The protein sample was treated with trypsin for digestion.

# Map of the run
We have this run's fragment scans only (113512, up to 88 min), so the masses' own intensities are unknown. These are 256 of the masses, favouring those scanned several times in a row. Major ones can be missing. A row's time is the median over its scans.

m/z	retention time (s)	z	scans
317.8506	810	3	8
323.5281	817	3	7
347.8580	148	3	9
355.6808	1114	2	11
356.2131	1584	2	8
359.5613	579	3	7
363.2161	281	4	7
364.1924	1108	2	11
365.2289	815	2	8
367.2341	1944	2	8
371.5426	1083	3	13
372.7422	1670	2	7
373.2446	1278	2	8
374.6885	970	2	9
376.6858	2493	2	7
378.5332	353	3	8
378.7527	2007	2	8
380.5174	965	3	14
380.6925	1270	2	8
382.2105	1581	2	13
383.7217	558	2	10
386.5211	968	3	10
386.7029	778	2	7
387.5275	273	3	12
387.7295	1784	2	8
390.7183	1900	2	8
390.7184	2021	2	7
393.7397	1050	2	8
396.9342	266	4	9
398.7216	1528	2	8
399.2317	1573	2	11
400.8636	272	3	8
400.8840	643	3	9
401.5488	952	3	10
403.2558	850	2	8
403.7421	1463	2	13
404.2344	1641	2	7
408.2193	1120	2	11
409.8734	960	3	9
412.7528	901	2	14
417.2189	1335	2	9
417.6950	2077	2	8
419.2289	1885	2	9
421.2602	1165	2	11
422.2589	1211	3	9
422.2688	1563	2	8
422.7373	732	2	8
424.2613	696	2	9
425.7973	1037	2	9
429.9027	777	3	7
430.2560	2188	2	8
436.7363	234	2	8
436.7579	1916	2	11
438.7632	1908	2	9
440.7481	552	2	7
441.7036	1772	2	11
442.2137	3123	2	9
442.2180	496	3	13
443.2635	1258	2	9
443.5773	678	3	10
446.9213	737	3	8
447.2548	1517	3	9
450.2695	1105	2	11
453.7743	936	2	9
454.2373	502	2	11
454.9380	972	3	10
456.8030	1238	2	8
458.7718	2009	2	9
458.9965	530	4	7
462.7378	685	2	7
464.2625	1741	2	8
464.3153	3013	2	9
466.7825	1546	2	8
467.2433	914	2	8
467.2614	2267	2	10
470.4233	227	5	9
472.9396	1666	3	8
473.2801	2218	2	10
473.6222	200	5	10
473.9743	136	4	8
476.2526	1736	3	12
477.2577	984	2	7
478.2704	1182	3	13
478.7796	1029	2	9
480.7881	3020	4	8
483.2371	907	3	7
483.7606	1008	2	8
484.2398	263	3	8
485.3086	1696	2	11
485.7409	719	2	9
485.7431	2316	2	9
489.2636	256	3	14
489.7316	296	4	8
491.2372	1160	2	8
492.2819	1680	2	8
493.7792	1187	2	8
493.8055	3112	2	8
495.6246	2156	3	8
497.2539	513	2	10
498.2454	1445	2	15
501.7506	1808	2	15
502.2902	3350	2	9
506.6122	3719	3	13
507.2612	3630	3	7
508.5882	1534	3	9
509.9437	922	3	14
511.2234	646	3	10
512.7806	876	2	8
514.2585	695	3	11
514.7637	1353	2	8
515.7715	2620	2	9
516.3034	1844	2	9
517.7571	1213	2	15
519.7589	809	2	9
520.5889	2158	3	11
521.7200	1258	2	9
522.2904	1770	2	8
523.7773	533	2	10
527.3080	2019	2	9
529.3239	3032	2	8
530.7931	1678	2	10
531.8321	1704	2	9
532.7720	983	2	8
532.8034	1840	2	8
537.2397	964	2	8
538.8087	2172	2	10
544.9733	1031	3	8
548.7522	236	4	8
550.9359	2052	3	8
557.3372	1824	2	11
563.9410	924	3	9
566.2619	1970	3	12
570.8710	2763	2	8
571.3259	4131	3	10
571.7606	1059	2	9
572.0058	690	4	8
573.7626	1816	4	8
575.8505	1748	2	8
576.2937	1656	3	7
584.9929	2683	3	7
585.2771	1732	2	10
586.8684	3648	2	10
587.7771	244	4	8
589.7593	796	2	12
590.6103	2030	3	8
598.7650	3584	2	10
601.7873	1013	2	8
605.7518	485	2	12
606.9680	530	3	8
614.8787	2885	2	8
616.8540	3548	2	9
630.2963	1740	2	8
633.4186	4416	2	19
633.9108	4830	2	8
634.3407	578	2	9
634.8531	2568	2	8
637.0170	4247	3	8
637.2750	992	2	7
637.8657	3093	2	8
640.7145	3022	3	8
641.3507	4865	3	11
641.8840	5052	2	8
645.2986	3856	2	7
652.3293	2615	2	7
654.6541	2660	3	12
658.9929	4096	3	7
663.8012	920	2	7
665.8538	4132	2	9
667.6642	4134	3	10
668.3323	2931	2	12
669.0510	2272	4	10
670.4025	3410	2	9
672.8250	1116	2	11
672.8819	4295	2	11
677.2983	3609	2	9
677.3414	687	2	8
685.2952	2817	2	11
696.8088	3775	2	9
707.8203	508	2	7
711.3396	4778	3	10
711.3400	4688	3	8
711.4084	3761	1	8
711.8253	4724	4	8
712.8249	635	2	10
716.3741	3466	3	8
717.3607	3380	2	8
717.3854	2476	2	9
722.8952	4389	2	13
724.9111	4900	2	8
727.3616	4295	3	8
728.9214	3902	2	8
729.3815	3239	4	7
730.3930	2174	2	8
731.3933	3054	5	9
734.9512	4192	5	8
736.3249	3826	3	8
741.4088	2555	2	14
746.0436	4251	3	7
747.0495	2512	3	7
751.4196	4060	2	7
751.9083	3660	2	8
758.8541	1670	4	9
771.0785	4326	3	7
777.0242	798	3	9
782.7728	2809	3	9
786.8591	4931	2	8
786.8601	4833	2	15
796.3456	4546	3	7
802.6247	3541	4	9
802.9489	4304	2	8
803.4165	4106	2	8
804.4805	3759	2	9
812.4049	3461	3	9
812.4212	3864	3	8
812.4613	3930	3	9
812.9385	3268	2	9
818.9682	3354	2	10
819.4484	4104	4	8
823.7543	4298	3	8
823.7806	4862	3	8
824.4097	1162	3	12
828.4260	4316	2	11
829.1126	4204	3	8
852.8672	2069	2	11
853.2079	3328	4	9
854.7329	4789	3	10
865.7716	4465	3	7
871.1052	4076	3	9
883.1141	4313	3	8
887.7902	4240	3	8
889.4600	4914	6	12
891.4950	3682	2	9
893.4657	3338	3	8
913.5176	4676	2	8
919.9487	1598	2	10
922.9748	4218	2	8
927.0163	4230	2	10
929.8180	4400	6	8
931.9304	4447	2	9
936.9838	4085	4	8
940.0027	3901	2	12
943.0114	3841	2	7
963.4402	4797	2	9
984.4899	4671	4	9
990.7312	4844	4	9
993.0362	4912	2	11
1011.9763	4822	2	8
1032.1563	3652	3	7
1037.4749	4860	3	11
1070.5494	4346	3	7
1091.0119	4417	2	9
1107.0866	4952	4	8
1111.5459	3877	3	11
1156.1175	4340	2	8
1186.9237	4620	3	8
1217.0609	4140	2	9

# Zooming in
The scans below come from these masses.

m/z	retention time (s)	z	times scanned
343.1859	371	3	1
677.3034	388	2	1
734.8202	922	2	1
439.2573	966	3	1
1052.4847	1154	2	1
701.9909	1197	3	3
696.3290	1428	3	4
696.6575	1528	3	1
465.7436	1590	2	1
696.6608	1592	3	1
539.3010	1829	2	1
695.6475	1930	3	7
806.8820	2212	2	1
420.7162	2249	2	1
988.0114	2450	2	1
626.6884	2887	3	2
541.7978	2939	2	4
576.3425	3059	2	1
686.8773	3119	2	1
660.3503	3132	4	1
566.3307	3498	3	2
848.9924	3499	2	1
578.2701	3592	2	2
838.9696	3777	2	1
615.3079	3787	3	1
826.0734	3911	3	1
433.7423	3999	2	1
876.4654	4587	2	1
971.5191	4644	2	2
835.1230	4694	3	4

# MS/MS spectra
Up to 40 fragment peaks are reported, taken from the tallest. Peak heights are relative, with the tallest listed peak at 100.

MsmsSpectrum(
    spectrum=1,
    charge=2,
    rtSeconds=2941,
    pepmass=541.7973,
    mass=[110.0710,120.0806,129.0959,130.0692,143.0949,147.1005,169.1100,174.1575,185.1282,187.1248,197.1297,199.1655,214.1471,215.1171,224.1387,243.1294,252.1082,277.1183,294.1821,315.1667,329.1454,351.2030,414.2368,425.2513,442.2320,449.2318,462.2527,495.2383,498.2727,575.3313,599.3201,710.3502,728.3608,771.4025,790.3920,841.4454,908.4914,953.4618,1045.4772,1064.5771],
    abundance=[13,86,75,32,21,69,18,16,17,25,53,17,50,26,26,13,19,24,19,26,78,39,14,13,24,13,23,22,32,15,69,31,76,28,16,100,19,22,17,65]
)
Labelled peaks: {"y(2) +FK": 294.18, "y(3) +G": 351.20, "y(4) +F": 498.27, "y(5) +T": 599.32, "y(6) +E": 728.36, "y(7) +L": 841.45, "y(6)-H2O": 710.35, "b(2)-H2O": 224.14, "b(7)-H2O": 771.40, "immonium F": 120.08}
Possible sequences: {"QLLETFGFK": 0.99}

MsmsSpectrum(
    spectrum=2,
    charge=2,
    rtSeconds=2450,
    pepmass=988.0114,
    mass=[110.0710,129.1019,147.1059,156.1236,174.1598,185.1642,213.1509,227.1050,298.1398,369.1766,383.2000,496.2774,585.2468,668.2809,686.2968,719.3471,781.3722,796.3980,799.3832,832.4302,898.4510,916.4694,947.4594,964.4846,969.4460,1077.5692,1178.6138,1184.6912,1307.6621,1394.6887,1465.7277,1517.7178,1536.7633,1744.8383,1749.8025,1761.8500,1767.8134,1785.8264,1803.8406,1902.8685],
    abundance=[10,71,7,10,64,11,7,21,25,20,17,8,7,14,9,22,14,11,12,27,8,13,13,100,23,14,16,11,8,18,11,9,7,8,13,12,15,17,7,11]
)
Labelled peaks: {"y(3) +HIN": 383.20, "y(7)": 796.40, "y(9) +PA": 964.48, "y(10) +L": 1077.57, "y(11) +T": 1178.61, "y(12) +E": 1307.66, "y(13) +S": 1394.69, "y(14) +A": 1465.73, "y(15) +A": 1536.76, "b(9)": 898.45, "y(9)-NH3": 947.46, "y(17)-H2O": 1744.84, "a(2)": 185.16, "int(PEA)": 298.14, "int(PEAA)": 369.18, "int(PEAASE)": 585.25, "immonium H": 110.07}
Possible sequences: {"VLPEAASETLPAGQDIHIN": 0.99}

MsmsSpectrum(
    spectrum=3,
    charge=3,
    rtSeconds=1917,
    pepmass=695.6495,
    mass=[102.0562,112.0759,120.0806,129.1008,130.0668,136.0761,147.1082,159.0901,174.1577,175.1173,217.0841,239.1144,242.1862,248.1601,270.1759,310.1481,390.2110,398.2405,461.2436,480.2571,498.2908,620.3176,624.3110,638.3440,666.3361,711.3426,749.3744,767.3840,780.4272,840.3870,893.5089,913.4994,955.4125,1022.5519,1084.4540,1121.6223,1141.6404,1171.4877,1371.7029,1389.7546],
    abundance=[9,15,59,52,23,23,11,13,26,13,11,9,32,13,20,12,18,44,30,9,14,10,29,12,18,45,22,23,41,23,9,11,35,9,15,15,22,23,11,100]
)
Labelled peaks: {"y(1) +R": 175.12, "y(3) +SQ": 390.21, "y(4) +A": 461.24, "y(5) +Y": 624.31, "y(6) +S": 711.34, "y(7) +E": 840.39, "y(8) +D": 955.41, "y(9) +E": 1084.45, "y(10) +S": 1171.49, "b(2) +TH": 239.11, "b(3) +A": 310.15, "b(5) +LG": 480.26, "b(6) +W": 666.34, "b(7) +T": 767.38, "b(7)-H2O": 749.37, "a(6)": 638.34, "int(SE)": 217.08, "immonium E": 102.06, "immonium F": 120.08, "immonium Y": 136.08, "immonium W": 159.09}
Possible sequences: {"THALGWTFSEDESYASQR": 0.99}

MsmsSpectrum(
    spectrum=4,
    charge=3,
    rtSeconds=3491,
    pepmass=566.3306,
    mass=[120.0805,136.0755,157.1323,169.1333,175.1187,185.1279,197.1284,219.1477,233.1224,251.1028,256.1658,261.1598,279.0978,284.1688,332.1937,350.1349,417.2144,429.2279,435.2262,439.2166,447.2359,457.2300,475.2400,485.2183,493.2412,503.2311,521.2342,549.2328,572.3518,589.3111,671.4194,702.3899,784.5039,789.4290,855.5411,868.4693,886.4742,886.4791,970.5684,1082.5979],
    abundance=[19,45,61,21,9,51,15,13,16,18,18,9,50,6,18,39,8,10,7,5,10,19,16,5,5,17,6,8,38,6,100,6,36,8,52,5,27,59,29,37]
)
Labelled peaks: {"y(2) +HK": 284.17, "y(3) +Y": 447.24, "y(5) +AA": 589.31, "y(6) +L": 702.39, "y(7) +S": 789.43, "y(8) +P": 886.48, "y(10) +PV": 1082.60, "b(2) +AL": 185.13, "b(3) +A": 256.17, "y(3)-H2O": 429.23, "y(8)-H2O": 868.47, "y(8)-NH3 2+": 435.23, "a(2)": 157.13, "immonium F": 120.08, "immonium Y": 136.08}
Possible sequences: {"ALAIFVPVPSLAAYHK": 0.99}

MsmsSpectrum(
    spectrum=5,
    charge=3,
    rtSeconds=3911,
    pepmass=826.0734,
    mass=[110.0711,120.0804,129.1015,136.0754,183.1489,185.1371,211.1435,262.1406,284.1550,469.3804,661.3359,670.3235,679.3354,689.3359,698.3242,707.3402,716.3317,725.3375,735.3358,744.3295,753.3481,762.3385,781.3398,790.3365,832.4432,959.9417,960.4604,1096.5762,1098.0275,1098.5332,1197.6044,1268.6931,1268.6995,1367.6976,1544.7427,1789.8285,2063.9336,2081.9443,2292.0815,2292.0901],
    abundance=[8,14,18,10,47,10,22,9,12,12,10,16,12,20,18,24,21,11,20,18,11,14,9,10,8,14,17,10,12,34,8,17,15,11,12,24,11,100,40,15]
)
Labelled peaks: {"y(2) +DK": 262.14, "y(7)": 832.44, "y(9) +HE": 1098.53, "y(10) +V": 1197.60, "y(13) +AEF": 1544.74, "y(15) +NM": 1789.83, "y(16) 2+ +E": 959.94, "y(17) +Y": 2081.94, "y(18) 2+ +I": 1098.03, "y(19) +P": 2292.08, "y(1)-H2O": 129.10, "y(17)-H2O": 2063.93, "int(PI-CO)": 183.15, "int(PI)": 211.14, "immonium H": 110.07, "immonium F": 120.08, "immonium Y": 136.08}
Possible sequences: {"LAPIYENMAEFVHEAEELKDK": 0.99}

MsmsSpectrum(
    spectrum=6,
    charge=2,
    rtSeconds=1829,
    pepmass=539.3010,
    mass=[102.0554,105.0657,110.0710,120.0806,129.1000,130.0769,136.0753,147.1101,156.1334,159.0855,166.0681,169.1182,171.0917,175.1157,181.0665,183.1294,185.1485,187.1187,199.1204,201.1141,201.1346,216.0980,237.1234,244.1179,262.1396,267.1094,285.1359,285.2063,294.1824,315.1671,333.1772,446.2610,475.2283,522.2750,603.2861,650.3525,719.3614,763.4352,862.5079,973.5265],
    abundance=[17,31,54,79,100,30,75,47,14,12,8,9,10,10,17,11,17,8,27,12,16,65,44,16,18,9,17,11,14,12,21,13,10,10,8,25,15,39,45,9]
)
Labelled peaks: {"y(2) +FK": 294.18, "y(5) +LNE": 650.35, "y(6) +L": 763.44, "y(7) +V": 862.51, "b(2) +SQ": 216.10, "b(3) +V": 315.17, "y(8)-NH3": 973.53, "immonium E": 102.06, "immonium F": 120.08}
Possible sequences: {"SQVLLNEFK": 0.99}

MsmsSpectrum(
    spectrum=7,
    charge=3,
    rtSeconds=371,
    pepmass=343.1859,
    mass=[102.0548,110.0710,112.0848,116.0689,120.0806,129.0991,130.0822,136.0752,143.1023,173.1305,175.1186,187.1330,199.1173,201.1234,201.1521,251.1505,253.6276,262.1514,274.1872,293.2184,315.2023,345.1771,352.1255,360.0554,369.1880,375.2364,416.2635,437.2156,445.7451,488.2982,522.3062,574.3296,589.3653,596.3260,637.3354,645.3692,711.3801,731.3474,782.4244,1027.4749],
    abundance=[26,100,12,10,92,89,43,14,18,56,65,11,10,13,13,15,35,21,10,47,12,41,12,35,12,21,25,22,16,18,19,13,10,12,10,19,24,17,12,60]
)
Labelled peaks: {"y(1) +R": 175.12, "y(2) +S": 262.15, "y(3) +L": 375.24, "y(4) +F": 522.31, "y(5) +D": 637.34, "y(7) 2+ +RP": 445.75, "b(4) 2+": 253.63, "int(RPD)": 369.19, "immonium H": 110.07, "immonium F": 120.08}
Possible sequences: {"HRPDFLSR": 0.50, "HRPDFISR": 0.50}

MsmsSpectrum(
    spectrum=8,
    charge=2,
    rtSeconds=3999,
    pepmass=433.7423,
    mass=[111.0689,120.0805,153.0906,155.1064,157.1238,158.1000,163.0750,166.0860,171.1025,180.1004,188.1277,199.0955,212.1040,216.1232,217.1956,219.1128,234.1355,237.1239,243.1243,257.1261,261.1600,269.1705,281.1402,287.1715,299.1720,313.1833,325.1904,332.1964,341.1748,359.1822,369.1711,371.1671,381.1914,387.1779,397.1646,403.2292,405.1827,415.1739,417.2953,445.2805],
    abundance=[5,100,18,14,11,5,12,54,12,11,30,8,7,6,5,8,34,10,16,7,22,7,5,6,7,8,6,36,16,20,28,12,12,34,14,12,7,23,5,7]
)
Labelled peaks: {"y(1) +F": 166.09, "y(2) +A": 237.12, "b(2) +IF": 261.16, "b(3) +A": 332.20, "b(4) +I": 445.28, "y(2)-H2O": 219.11, "int(ANA)": 257.13, "int(IAN)": 299.17, "immonium F": 120.08}
Possible sequences: {"IFAIANAF": 0.98}

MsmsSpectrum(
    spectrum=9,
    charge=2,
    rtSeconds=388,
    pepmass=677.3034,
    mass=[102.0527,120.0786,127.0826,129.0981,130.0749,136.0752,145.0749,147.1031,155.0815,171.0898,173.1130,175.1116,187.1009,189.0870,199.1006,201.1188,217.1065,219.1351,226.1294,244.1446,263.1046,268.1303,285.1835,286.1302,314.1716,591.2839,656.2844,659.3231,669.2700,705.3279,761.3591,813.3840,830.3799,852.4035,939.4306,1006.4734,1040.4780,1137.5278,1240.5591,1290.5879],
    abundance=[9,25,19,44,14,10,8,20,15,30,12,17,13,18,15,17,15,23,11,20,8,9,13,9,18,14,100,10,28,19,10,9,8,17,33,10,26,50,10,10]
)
Labelled peaks: {"y(5)": 591.28, "y(6) +N": 705.33, "y(7) +F": 852.40, "y(8) +S": 939.43, "y(9) +T": 1040.48, "y(10) +P": 1137.53, "a(2)": 189.09, "immonium F": 120.08}
Possible sequences: {"DTPTSFNSQSNR": 0.99}

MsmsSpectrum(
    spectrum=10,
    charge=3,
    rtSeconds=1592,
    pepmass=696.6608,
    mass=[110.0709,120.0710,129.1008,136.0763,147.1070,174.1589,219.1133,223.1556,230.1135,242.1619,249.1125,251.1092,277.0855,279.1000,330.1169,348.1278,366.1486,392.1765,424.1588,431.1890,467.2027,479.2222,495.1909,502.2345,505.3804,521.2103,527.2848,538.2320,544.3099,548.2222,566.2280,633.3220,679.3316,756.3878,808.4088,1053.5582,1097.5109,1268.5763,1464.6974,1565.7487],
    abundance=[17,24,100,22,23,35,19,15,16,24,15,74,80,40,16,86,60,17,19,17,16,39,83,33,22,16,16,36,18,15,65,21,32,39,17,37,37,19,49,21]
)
Labelled peaks: {"y(5)": 544.31, "y(7) +PD": 756.39, "y(10) +PED": 1097.51, "y(12) +GN": 1268.58, "y(14) +PV": 1464.70, "y(15) +T": 1565.75, "b(2) +DY": 279.10, "y(1)-H2O": 129.10, "y(5)-NH3": 527.28, "immonium Y": 136.08}
Possible sequences: {"DYIMTPVGNPEDPDGPN[+0.9840]KK": 0.80}

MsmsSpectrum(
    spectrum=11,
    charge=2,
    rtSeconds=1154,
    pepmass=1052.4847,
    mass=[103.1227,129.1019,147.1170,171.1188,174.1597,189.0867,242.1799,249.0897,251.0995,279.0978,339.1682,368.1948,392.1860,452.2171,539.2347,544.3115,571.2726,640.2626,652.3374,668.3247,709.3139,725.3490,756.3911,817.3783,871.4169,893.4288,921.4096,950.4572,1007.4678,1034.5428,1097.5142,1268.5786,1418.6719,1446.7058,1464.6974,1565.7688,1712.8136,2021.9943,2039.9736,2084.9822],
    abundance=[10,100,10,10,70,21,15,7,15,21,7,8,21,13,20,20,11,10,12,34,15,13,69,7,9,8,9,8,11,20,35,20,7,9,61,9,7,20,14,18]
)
Labelled peaks: {"y(5)": 544.31, "y(7) +PD": 756.39, "y(8) +D": 871.42, "y(10) +PE": 1097.51, "y(12) +GN": 1268.58, "y(14) +PV": 1464.70, "y(15) +T": 1565.77, "b(2) +DY": 279.10, "b(3) +I": 392.19, "b(5) +M[+15.9949]T": 640.26, "b(9)": 1007.47, "y(1)-H2O": 129.10, "y(14)-H2O": 1446.71, "a(2)": 251.10, "int(PVGN)": 368.19}
Possible sequences: {"DYIM[+15.9949]TPVGNPEDPDGPN[+0.9840]KK": 0.85}

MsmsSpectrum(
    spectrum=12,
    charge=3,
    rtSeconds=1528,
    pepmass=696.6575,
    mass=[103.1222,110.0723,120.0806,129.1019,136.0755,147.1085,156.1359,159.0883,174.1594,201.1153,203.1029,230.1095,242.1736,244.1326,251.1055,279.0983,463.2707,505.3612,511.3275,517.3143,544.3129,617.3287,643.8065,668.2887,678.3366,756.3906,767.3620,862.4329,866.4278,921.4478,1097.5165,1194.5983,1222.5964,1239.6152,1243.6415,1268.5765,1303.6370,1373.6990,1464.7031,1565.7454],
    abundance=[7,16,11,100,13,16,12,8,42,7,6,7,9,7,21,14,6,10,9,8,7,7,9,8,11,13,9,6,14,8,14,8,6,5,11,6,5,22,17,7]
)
Compared with scan 11, the neutral mass is about 16.00 Da lighter. The peaks in common include scan 11's b(2), y(5), y(7), y(10), y(12), y(14) and y(15).
Labelled peaks: {"y(5)": 544.31, "y(7) +PD": 756.39, "y(10) +PED": 1097.52, "y(12) +GN": 1268.58, "y(14) +PV": 1464.70, "y(15) +T": 1565.75, "b(2) +DY": 279.10, "y(1)-H2O": 129.10, "a(2)": 251.11, "immonium Y": 136.08}
Possible sequences: {"DYIMTPVGNPEDPDGPN[+0.9840]KK": 0.80}

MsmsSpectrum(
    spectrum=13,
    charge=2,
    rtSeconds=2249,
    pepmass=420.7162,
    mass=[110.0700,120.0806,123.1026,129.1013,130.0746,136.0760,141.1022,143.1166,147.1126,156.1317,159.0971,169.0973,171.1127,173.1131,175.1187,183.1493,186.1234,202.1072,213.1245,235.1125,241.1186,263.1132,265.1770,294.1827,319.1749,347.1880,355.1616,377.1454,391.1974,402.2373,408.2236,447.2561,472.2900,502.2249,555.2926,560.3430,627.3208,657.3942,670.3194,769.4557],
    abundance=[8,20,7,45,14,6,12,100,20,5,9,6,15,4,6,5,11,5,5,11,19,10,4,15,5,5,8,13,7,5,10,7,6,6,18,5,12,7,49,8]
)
Labelled peaks: {"y(1) +K": 147.11, "y(2) +F": 294.18, "y(3) +N": 408.22, "y(4) +F": 555.29, "y(5) +D": 670.32, "b(2) +GL": 171.11, "y(1)-H2O": 129.10, "y(3)-NH3": 391.20, "a(2)": 143.12, "int(DFN)": 377.15, "immonium F": 120.08}
Possible sequences: {"GLDFNFK": 0.99}

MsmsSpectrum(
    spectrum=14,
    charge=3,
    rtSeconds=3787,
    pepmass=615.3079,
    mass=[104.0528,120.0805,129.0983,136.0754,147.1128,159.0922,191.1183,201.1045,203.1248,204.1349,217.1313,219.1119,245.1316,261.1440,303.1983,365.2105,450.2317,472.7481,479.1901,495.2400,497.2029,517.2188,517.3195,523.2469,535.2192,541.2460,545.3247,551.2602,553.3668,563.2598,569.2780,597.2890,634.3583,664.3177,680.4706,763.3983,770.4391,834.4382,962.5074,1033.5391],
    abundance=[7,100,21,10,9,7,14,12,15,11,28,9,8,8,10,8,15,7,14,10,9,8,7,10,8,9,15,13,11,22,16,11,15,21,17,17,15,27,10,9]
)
Labelled peaks: {"y(1) +K": 147.11, "y(2) +G": 204.13, "y(3) +V": 303.20, "y(4) +M[+15.9949]": 450.23, "y(6) +AL": 634.36, "y(7) +E": 763.40, "y(8) +A": 834.44, "y(9) +Q": 962.51, "y(10) +A": 1033.54, "b(2) +ML": 245.13, "b(6)": 664.32, "y(8)-CH4SO": 770.44, "y(9)-H2O 2+": 472.75, "int(FA-CO)": 191.12, "int(FA)": 219.11, "immonium M": 104.05, "immonium F": 120.08}
Possible sequences: {"MLASNFFAQAEALM[+15.9949]VGK": 0.99}

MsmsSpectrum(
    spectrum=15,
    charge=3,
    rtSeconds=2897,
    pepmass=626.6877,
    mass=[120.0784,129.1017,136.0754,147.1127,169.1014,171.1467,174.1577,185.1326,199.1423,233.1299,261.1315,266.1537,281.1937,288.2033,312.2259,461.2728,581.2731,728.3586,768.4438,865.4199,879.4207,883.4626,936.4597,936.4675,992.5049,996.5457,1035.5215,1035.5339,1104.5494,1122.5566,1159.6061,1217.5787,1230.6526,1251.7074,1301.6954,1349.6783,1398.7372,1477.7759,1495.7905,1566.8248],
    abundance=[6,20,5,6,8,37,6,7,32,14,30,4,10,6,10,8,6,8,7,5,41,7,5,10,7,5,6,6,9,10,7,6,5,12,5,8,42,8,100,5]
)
Labelled peaks: {"y(1) +K": 147.11, "y(4) +SLN": 461.27, "y(7) +HAV": 768.44, "y(8) +D": 883.46, "y(9) +L": 996.55, "y(10) +Y": 1159.61, "y(11) +A": 1230.65, "y(12) +A": 1301.70, "y(13) +P": 1398.74, "y(14) +P": 1495.79, "y(15) +A": 1566.82, "b(2) +VV": 199.14, "b(3) +I": 312.23, "y(1)-H2O": 129.10, "y(14)-H2O": 1477.78, "a(2)": 171.15, "immonium Y": 136.08}
Possible sequences: {"VVIAPPAAYLDHAVSLNK": 0.99}

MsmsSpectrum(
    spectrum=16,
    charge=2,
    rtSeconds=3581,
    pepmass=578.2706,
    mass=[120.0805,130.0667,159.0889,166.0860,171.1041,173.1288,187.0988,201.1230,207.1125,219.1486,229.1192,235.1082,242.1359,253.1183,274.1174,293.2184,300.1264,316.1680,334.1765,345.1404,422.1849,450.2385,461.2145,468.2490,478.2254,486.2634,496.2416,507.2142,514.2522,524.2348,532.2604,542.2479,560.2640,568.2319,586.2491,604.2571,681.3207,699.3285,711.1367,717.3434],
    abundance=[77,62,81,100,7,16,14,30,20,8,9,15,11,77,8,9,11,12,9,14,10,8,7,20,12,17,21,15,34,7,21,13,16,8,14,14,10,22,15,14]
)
Labelled peaks: {"y(1) +F": 166.09, "y(2) +S": 253.12, "b(6)": 604.26, "b(7) +L": 717.34, "y(2)-H2O": 235.11, "b(6)-H2O": 586.25, "b(7)-H2O": 699.33, "int(WS)": 274.12, "int(SEQ)": 345.14, "immonium F": 120.08, "immonium W": 159.09}
Possible sequences: {"TGTSEQLWSF": 0.85}

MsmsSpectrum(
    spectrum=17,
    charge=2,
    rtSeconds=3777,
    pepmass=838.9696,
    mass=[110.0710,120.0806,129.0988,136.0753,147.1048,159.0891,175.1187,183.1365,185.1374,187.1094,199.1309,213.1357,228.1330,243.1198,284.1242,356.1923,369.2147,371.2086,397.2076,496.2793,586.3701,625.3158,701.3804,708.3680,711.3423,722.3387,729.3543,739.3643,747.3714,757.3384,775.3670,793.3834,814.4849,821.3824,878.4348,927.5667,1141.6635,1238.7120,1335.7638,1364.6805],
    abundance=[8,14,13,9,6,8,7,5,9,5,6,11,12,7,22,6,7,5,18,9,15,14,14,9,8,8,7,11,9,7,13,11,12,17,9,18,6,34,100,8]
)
Labelled peaks: {"y(1) +R": 175.12, "y(5)": 586.37, "y(6) +D": 701.38, "y(7) +L": 814.48, "y(8) +L": 927.57, "y(10) +DV": 1141.66, "y(11) +P": 1238.71, "y(12) +P": 1335.76, "b(2) +IN": 228.13}
Possible sequences: {"INNPPDVLLDGILQR": 0.99}

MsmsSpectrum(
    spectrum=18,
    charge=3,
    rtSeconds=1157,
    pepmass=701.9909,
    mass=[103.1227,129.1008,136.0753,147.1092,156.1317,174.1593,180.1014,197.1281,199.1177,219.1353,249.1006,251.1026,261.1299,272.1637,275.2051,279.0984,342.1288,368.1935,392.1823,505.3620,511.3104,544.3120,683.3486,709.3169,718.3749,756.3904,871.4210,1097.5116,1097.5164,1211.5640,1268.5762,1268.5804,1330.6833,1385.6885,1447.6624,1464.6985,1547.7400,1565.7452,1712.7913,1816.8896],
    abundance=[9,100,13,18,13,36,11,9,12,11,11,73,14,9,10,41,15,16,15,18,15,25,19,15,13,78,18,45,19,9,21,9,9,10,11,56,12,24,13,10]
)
The same neutral mass as scan 11, at another charge and at about the same time. Recurring here: that scan's b(3), y(5), y(7), y(8), y(10), y(12), y(14) and y(15).
Labelled peaks: {"y(2) +KK": 275.21, "y(5) +GPN[+0.9840]": 544.31, "y(7) +PD": 756.39, "y(8) +D": 871.42, "y(10) +PE": 1097.51, "y(11) +N": 1211.56, "y(12) +G": 1268.58, "y(14) +PV": 1464.70, "y(15) +T": 1565.75, "y(16) +M[+15.9949]": 1712.79, "b(2) +DY": 279.10, "b(3) +I": 392.18, "y(1)-H2O": 129.10, "y(14)-NH3": 1447.66, "y(15)-H2O": 1547.74, "a(2)": 251.10, "int(PV)": 197.13, "int(PED)": 342.13, "int(PVGN)": 368.19, "immonium Y": 136.08}
Possible sequences: {"DYIM[+15.9949]TPVGNPEDPDGPN[+0.9840]KK": 0.95}

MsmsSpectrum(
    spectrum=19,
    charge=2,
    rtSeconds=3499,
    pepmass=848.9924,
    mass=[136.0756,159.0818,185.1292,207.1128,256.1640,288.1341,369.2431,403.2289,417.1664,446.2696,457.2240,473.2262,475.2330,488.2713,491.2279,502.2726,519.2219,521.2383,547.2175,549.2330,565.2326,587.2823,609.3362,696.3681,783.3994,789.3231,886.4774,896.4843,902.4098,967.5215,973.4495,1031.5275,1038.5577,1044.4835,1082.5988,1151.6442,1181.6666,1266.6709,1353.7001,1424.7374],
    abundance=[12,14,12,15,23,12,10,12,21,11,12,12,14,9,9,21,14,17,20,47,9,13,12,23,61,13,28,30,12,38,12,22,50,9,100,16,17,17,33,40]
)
The same neutral mass as scan 4, at another charge and at about the same time. Recurring here: that scan's b(2), b(3), y(8) and y(10).
Labelled peaks: {"y(8)": 886.48, "y(10) +PV": 1082.60, "y(11) +V": 1181.67, "b(2) +AL": 185.13, "b(3) +A": 256.16, "b(4) +I": 369.24, "y(9)-H2O": 967.52, "immonium Y": 136.08}
Possible sequences: {"ALAIFVPVPSLAAYHK": 0.90}

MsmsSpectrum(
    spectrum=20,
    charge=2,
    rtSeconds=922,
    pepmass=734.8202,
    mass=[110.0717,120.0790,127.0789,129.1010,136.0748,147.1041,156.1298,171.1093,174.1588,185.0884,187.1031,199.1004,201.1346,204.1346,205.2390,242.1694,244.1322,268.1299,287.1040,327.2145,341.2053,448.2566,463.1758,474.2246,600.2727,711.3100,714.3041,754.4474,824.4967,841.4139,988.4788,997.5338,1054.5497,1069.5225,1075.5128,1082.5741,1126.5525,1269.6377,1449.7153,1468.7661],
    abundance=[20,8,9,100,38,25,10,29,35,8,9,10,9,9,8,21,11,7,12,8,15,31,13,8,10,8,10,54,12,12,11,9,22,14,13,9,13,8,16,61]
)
Labelled peaks: {"y(2) +GK": 204.13, "y(6)": 600.27, "y(8) +IQ": 841.41, "y(9) +F": 988.48, "y(10) +S": 1075.51, "y(1)-H2O": 129.10, "y(7)-NH3": 711.31, "immonium H": 110.07, "immonium F": 120.08, "immonium Y": 136.07}
Possible sequences: {"DDYSFIQHGSDGK": 0.90}

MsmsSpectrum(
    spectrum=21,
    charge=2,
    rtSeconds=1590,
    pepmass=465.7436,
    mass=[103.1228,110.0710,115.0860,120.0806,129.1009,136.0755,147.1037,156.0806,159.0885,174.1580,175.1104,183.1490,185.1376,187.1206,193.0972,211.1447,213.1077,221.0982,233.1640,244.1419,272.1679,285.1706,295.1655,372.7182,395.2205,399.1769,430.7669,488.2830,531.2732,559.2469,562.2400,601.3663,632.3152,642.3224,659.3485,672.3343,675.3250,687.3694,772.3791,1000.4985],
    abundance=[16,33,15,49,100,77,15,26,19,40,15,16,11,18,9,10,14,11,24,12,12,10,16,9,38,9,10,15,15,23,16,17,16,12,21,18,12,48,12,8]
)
Labelled peaks: -
Possible sequences: unknown

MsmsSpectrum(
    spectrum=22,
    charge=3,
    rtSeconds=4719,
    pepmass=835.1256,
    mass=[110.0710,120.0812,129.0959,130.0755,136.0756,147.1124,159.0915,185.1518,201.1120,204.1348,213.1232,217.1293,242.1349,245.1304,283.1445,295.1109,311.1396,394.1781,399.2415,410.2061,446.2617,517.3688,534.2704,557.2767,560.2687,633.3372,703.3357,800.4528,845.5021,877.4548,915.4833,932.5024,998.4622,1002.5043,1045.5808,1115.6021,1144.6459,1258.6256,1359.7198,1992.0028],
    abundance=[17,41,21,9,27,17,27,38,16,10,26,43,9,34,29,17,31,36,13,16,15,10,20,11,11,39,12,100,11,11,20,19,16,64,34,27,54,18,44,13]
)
Labelled peaks: {"y(1) +K": 147.11, "y(2) +G": 204.13, "y(4) +LE": 446.26, "y(8)": 800.45, "y(9) +D": 915.48, "y(10) +S": 1002.50, "y(11) +I": 1115.60, "y(13) +PF": 1359.72, "b(3) +VIW": 399.24, "b(7)": 845.50, "b(9) +EA": 1045.58, "b(10) +V": 1144.65, "int(PF)": 245.13, "int(PHVEA)": 534.27, "int(PFISD)": 560.27, "int(PHVEAV)": 633.34, "immonium H": 110.07, "immonium F": 120.08, "immonium W": 159.09}
Possible sequences: {"VIWIPHVEAVPFISDPSGILEGK": 0.99}

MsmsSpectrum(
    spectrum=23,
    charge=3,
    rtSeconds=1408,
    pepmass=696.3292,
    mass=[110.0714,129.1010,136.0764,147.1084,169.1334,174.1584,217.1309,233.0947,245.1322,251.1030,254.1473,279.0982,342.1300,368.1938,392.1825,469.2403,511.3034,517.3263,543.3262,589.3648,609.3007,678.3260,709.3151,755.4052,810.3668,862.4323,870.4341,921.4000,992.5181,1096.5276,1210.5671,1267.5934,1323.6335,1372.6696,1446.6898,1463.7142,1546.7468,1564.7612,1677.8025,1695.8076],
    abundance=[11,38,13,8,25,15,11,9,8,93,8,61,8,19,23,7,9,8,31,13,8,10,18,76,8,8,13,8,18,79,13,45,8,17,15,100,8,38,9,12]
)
Against scan 18, this peptide measures about 16.99 Da lighter. Shared peaks include scan 18's b(2) and b(3). Shifted by that mass: scan 18's y(16) to 1695.81.
Labelled peaks: {"y(5)": 543.33, "y(7) +PD": 755.41, "y(8) +D": 870.43, "y(10) +PE": 1096.53, "y(11) +N": 1210.57, "y(12) +G": 1267.59, "y(14) +PV": 1463.71, "y(15) +T": 1564.76, "y(16) +M": 1695.81, "b(2) +DY": 279.10, "b(3) +I": 392.18, "y(1)-H2O": 129.10, "y(14)-NH3": 1446.69, "y(15)-H2O": 1546.75, "y(16)-H2O": 1677.80, "a(2)": 251.10, "int(MT)": 233.09, "int(IM)": 245.13, "int(PED)": 342.13, "int(PVGN)": 368.19, "int(PDGPNK)": 609.30, "immonium Y": 136.08}
Possible sequences: {"DYIMTPVGNPEDPDGPNKK": 0.99}

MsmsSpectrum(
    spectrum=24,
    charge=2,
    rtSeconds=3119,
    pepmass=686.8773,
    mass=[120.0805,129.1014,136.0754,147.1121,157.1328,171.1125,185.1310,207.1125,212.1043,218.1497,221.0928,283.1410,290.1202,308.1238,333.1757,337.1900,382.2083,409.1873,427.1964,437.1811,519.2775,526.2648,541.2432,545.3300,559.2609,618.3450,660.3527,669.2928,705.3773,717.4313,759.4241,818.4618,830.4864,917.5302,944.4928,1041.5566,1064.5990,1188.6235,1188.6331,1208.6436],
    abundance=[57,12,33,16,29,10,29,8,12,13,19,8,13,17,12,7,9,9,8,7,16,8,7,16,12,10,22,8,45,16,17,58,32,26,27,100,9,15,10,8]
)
Labelled peaks: {"y(1) +K": 147.11, "y(5)": 545.33, "y(6) +D": 660.35, "y(7) +V": 759.42, "y(9) +NA": 944.49, "y(10) +P": 1041.56, "y(11) +F": 1188.62, "b(2) +AI": 185.13, "y(1)-H2O": 129.10, "b(5)-NH3": 526.26, "b(12)-H2O": 1208.64, "a(2)": 157.13, "int(AV)": 171.11, "int(PN)": 212.10, "int(PNA)": 283.14, "int(PNAV)": 382.21, "immonium F": 120.08}
Possible sequences: {"AIFPNAVDGDLLK": 0.99}

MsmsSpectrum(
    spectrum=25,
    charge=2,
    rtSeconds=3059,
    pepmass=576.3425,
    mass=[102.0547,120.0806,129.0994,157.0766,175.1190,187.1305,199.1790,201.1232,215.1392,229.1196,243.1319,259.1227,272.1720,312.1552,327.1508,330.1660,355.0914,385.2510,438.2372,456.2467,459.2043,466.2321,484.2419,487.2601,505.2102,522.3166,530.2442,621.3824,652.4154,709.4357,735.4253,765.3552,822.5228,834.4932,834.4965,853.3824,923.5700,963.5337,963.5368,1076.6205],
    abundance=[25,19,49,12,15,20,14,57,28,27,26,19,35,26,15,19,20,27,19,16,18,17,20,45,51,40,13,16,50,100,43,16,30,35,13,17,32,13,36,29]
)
Labelled peaks: {"y(1) +R": 175.12, "y(2) +P": 272.17, "y(6)": 652.42, "y(7) +G": 709.44, "y(8) +L": 822.52, "y(9) +T": 923.57, "b(2) +DI": 229.12, "b(3) +T": 330.17, "b(3)-H2O": 312.16, "a(2)": 201.12}
Possible sequences: {"DITLGPGILPR": 0.99}

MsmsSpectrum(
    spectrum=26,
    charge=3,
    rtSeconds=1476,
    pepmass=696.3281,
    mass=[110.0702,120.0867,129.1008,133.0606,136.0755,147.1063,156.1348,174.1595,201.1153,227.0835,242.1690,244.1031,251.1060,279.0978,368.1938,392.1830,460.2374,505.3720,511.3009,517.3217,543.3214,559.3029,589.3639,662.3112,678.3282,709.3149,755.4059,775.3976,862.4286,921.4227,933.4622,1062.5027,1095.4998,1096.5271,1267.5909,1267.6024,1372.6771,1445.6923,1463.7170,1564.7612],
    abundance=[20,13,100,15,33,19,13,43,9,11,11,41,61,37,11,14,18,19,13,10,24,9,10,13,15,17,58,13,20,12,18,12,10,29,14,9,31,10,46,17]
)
Same precursor as scan 23. Shared peaks include that scan's b(2), b(3), y(5), y(7), y(10), y(12), y(14) and y(15).
Labelled peaks: {"y(5)": 543.32, "y(7) +PD": 755.41, "y(10) +PED": 1096.53, "y(12) +GN": 1267.59, "y(14) +PV": 1463.72, "y(15) +T": 1564.76, "b(2) +DY": 279.10, "b(3) +I": 392.18, "y(1)-H2O": 129.10, "y(14)-H2O": 1445.69, "a(2)": 251.11, "int(PVGN)": 368.19, "immonium Y": 136.08}
Possible sequences: {"DYIMTPVGNPEDPDGPNKK": 0.90}

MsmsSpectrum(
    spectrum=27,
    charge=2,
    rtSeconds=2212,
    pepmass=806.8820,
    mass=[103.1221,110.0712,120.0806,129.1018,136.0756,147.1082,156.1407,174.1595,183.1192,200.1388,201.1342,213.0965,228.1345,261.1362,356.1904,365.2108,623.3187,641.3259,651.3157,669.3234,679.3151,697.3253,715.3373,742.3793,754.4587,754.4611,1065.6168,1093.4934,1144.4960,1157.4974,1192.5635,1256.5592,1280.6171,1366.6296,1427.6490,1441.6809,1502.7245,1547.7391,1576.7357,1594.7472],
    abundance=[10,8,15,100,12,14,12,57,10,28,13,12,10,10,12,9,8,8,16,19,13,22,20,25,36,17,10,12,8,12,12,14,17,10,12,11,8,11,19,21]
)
Labelled peaks: {"y(9)": 1157.50, "y(10) +V": 1256.56, "b(2) +NL": 228.13, "b(3) +Q": 356.19, "y(1)-H2O": 129.10, "y(9)-CH4SO": 1093.49, "y(10)-CH4SO": 1192.56, "y(11)-H2O": 1366.63, "a(2)": 200.14, "immonium F": 120.08}
Possible sequences: {"NLQVENM[+15.9949]SWEFAK as its M+1 isotope": 0.70}

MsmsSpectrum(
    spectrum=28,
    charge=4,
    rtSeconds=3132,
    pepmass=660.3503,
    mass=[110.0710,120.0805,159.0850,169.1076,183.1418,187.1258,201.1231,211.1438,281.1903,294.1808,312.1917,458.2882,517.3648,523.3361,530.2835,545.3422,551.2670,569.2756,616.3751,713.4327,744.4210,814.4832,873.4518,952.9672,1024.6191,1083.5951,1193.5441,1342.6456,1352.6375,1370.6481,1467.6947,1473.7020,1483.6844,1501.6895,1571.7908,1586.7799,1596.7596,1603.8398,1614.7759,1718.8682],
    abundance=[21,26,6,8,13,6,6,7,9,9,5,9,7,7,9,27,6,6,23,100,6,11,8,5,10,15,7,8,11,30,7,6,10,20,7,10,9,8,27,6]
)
Labelled peaks: {"y(5)": 545.34, "y(6) +A": 616.38, "y(7) +P": 713.43, "y(8) +T": 814.48, "y(10) +PL": 1024.62, "b(12)": 1370.65, "b(13) +M": 1501.69, "b(14) +L": 1614.78, "b(12)-H2O": 1352.64, "b(13)-H2O": 1483.68, "b(14)-H2O": 1596.76, "a(13)": 1473.70, "a(14)": 1586.78, "int(LP)": 211.14, "int(PLT-H2O)": 294.18, "int(PLT)": 312.19, "immonium H": 110.07, "immonium F": 120.08}
Possible sequences: {"FGTNTEYIHGIHMLPLTPASGLIR": 0.90}

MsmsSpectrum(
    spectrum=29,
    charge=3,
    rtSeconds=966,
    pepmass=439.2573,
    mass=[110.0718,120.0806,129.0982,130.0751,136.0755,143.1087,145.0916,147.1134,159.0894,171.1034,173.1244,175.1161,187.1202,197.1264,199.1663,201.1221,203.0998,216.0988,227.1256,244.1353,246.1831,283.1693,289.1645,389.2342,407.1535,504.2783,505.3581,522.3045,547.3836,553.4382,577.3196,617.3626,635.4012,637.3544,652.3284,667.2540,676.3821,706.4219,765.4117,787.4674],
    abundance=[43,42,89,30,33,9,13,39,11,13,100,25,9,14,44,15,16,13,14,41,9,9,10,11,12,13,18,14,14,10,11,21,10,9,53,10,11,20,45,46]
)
Labelled peaks: {"y(1) +K": 147.11, "y(4) +DNK": 504.28, "y(5) +I": 617.36, "y(7) +GI": 787.47, "b(2) +TV": 201.12}
Possible sequences: {"TVGGTLGIIDNKK": 0.90}

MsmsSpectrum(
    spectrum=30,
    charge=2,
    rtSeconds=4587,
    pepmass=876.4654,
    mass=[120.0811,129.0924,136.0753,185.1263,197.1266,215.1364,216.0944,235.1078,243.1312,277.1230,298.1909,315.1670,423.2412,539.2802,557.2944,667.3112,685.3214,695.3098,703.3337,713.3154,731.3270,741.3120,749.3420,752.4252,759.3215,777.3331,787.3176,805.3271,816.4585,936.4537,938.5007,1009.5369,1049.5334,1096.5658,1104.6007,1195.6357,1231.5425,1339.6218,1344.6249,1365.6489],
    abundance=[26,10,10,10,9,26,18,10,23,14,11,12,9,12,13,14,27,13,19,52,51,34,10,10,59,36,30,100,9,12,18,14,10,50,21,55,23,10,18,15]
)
Labelled peaks: -
Possible sequences: unidentified

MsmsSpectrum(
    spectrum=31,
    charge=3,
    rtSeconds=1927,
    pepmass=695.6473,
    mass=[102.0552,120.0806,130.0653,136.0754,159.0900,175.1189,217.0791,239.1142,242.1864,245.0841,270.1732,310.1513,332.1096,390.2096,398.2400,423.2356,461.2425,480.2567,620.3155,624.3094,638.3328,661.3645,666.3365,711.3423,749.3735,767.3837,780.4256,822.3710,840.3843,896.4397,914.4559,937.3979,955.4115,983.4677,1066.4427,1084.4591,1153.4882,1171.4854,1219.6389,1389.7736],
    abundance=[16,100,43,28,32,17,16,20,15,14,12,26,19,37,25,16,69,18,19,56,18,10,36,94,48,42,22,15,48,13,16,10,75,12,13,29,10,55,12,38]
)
Same precursor as scan 3 and at about the same time. Recurring here: scan 3's y(3), y(4), y(5), y(6), y(7), y(8), y(9) and y(10).
Labelled peaks: {"y(1) +R": 175.12, "y(3) +SQ": 390.21, "y(4) +A": 461.24, "y(5) +Y": 624.31, "y(6) +S": 711.34, "y(7) +E": 840.38, "y(8) +D": 955.41, "y(9) +E": 1084.46, "y(10) +S": 1171.49, "b(2) +TH": 239.11, "b(3) +A": 310.15, "b(4) +L": 423.24, "b(5) +G": 480.26, "b(6) +W": 666.34, "b(7) +T": 767.38, "b(8) +F": 914.46, "y(7)-H2O": 822.37, "y(8)-H2O": 937.40, "y(9)-H2O": 1066.44, "b(7)-H2O": 749.37, "b(8)-H2O": 896.44, "b(9)-H2O": 983.47, "int(SED)": 332.11, "immonium E": 102.06, "immonium F": 120.08, "immonium Y": 136.08, "immonium W": 159.09}
Possible sequences: {"THALGWTFSEDESYASQR": 0.99}

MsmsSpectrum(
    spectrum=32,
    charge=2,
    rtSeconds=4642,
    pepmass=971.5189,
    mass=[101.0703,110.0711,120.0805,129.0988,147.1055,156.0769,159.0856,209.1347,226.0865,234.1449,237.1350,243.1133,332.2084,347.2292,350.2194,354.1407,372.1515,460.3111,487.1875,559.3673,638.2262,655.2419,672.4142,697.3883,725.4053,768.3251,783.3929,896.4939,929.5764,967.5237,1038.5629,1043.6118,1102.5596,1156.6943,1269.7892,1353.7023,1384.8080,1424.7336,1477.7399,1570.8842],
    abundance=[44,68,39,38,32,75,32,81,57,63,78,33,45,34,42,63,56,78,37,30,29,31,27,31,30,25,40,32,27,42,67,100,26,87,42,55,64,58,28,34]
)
Labelled peaks: {"y(2) +SK": 234.14, "y(3) +L": 347.23, "y(4) +L": 460.31, "y(9)": 1043.61, "y(10) +L": 1156.69, "y(11) +L": 1269.79, "y(12) +D": 1384.81, "y(13) +W": 1570.88, "b(3) +ENQ": 372.15, "b(3)-H2O": 354.14, "b(5)-H2O": 655.24, "b(6)-H2O": 768.33, "immonium Q": 101.07}
Possible sequences: {"ENQWDLLNEQLVLLSK": 0.99}

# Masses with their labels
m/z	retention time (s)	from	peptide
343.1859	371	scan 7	HRPDFLSR (I or L uncertain)
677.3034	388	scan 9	DTPTSFNSQSNR
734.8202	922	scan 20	DDYSFIQHGSDGK
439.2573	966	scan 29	TVGGTLGIIDNKK
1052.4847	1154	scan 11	DYIM[+15.9949]TPVGNPEDPDGPN[+0.9840]KK
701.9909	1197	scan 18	DYIM[+15.9949]TPVGNPEDPDGPN[+0.9840]KK
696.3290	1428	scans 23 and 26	DYIMTPVGNPEDPDGPNKK
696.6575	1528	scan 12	DYIMTPVGNPEDPDGPN[+0.9840]KK (uncertain)
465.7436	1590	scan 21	no label
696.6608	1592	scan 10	DYIMTPVGNPEDPDGPN[+0.9840]KK (uncertain)
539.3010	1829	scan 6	SQVLLNEFK
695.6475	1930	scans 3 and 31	THALGWTFSEDESYASQR
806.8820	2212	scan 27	NLQVENM[+15.9949]SWEFAK as its M+1 isotope (uncertain)
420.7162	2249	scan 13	GLDFNFK
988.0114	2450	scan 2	VLPEAASETLPAGQDIHIN
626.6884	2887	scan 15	VVIAPPAAYLDHAVSLNK
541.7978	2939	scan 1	QLLETFGFK
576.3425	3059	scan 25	DITLGPGILPR
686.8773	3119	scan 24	AIFPNAVDGDLLK
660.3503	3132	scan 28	FGTNTEYIHGIHMLPLTPASGLIR
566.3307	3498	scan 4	ALAIFVPVPSLAAYHK
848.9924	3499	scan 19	ALAIFVPVPSLAAYHK
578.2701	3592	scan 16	TGTSEQLWSF
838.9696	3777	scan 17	INNPPDVLLDGILQR
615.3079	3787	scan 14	MLASNFFAQAEALM[+15.9949]VGK
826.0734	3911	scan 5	LAPIYENMAEFVHEAEELKDK
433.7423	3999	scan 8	IFAIANAF
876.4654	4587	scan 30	no label
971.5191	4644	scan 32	ENQWDLLNEQLVLLSK
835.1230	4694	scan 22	VIWIPHVEAVPFISDPSGILEGK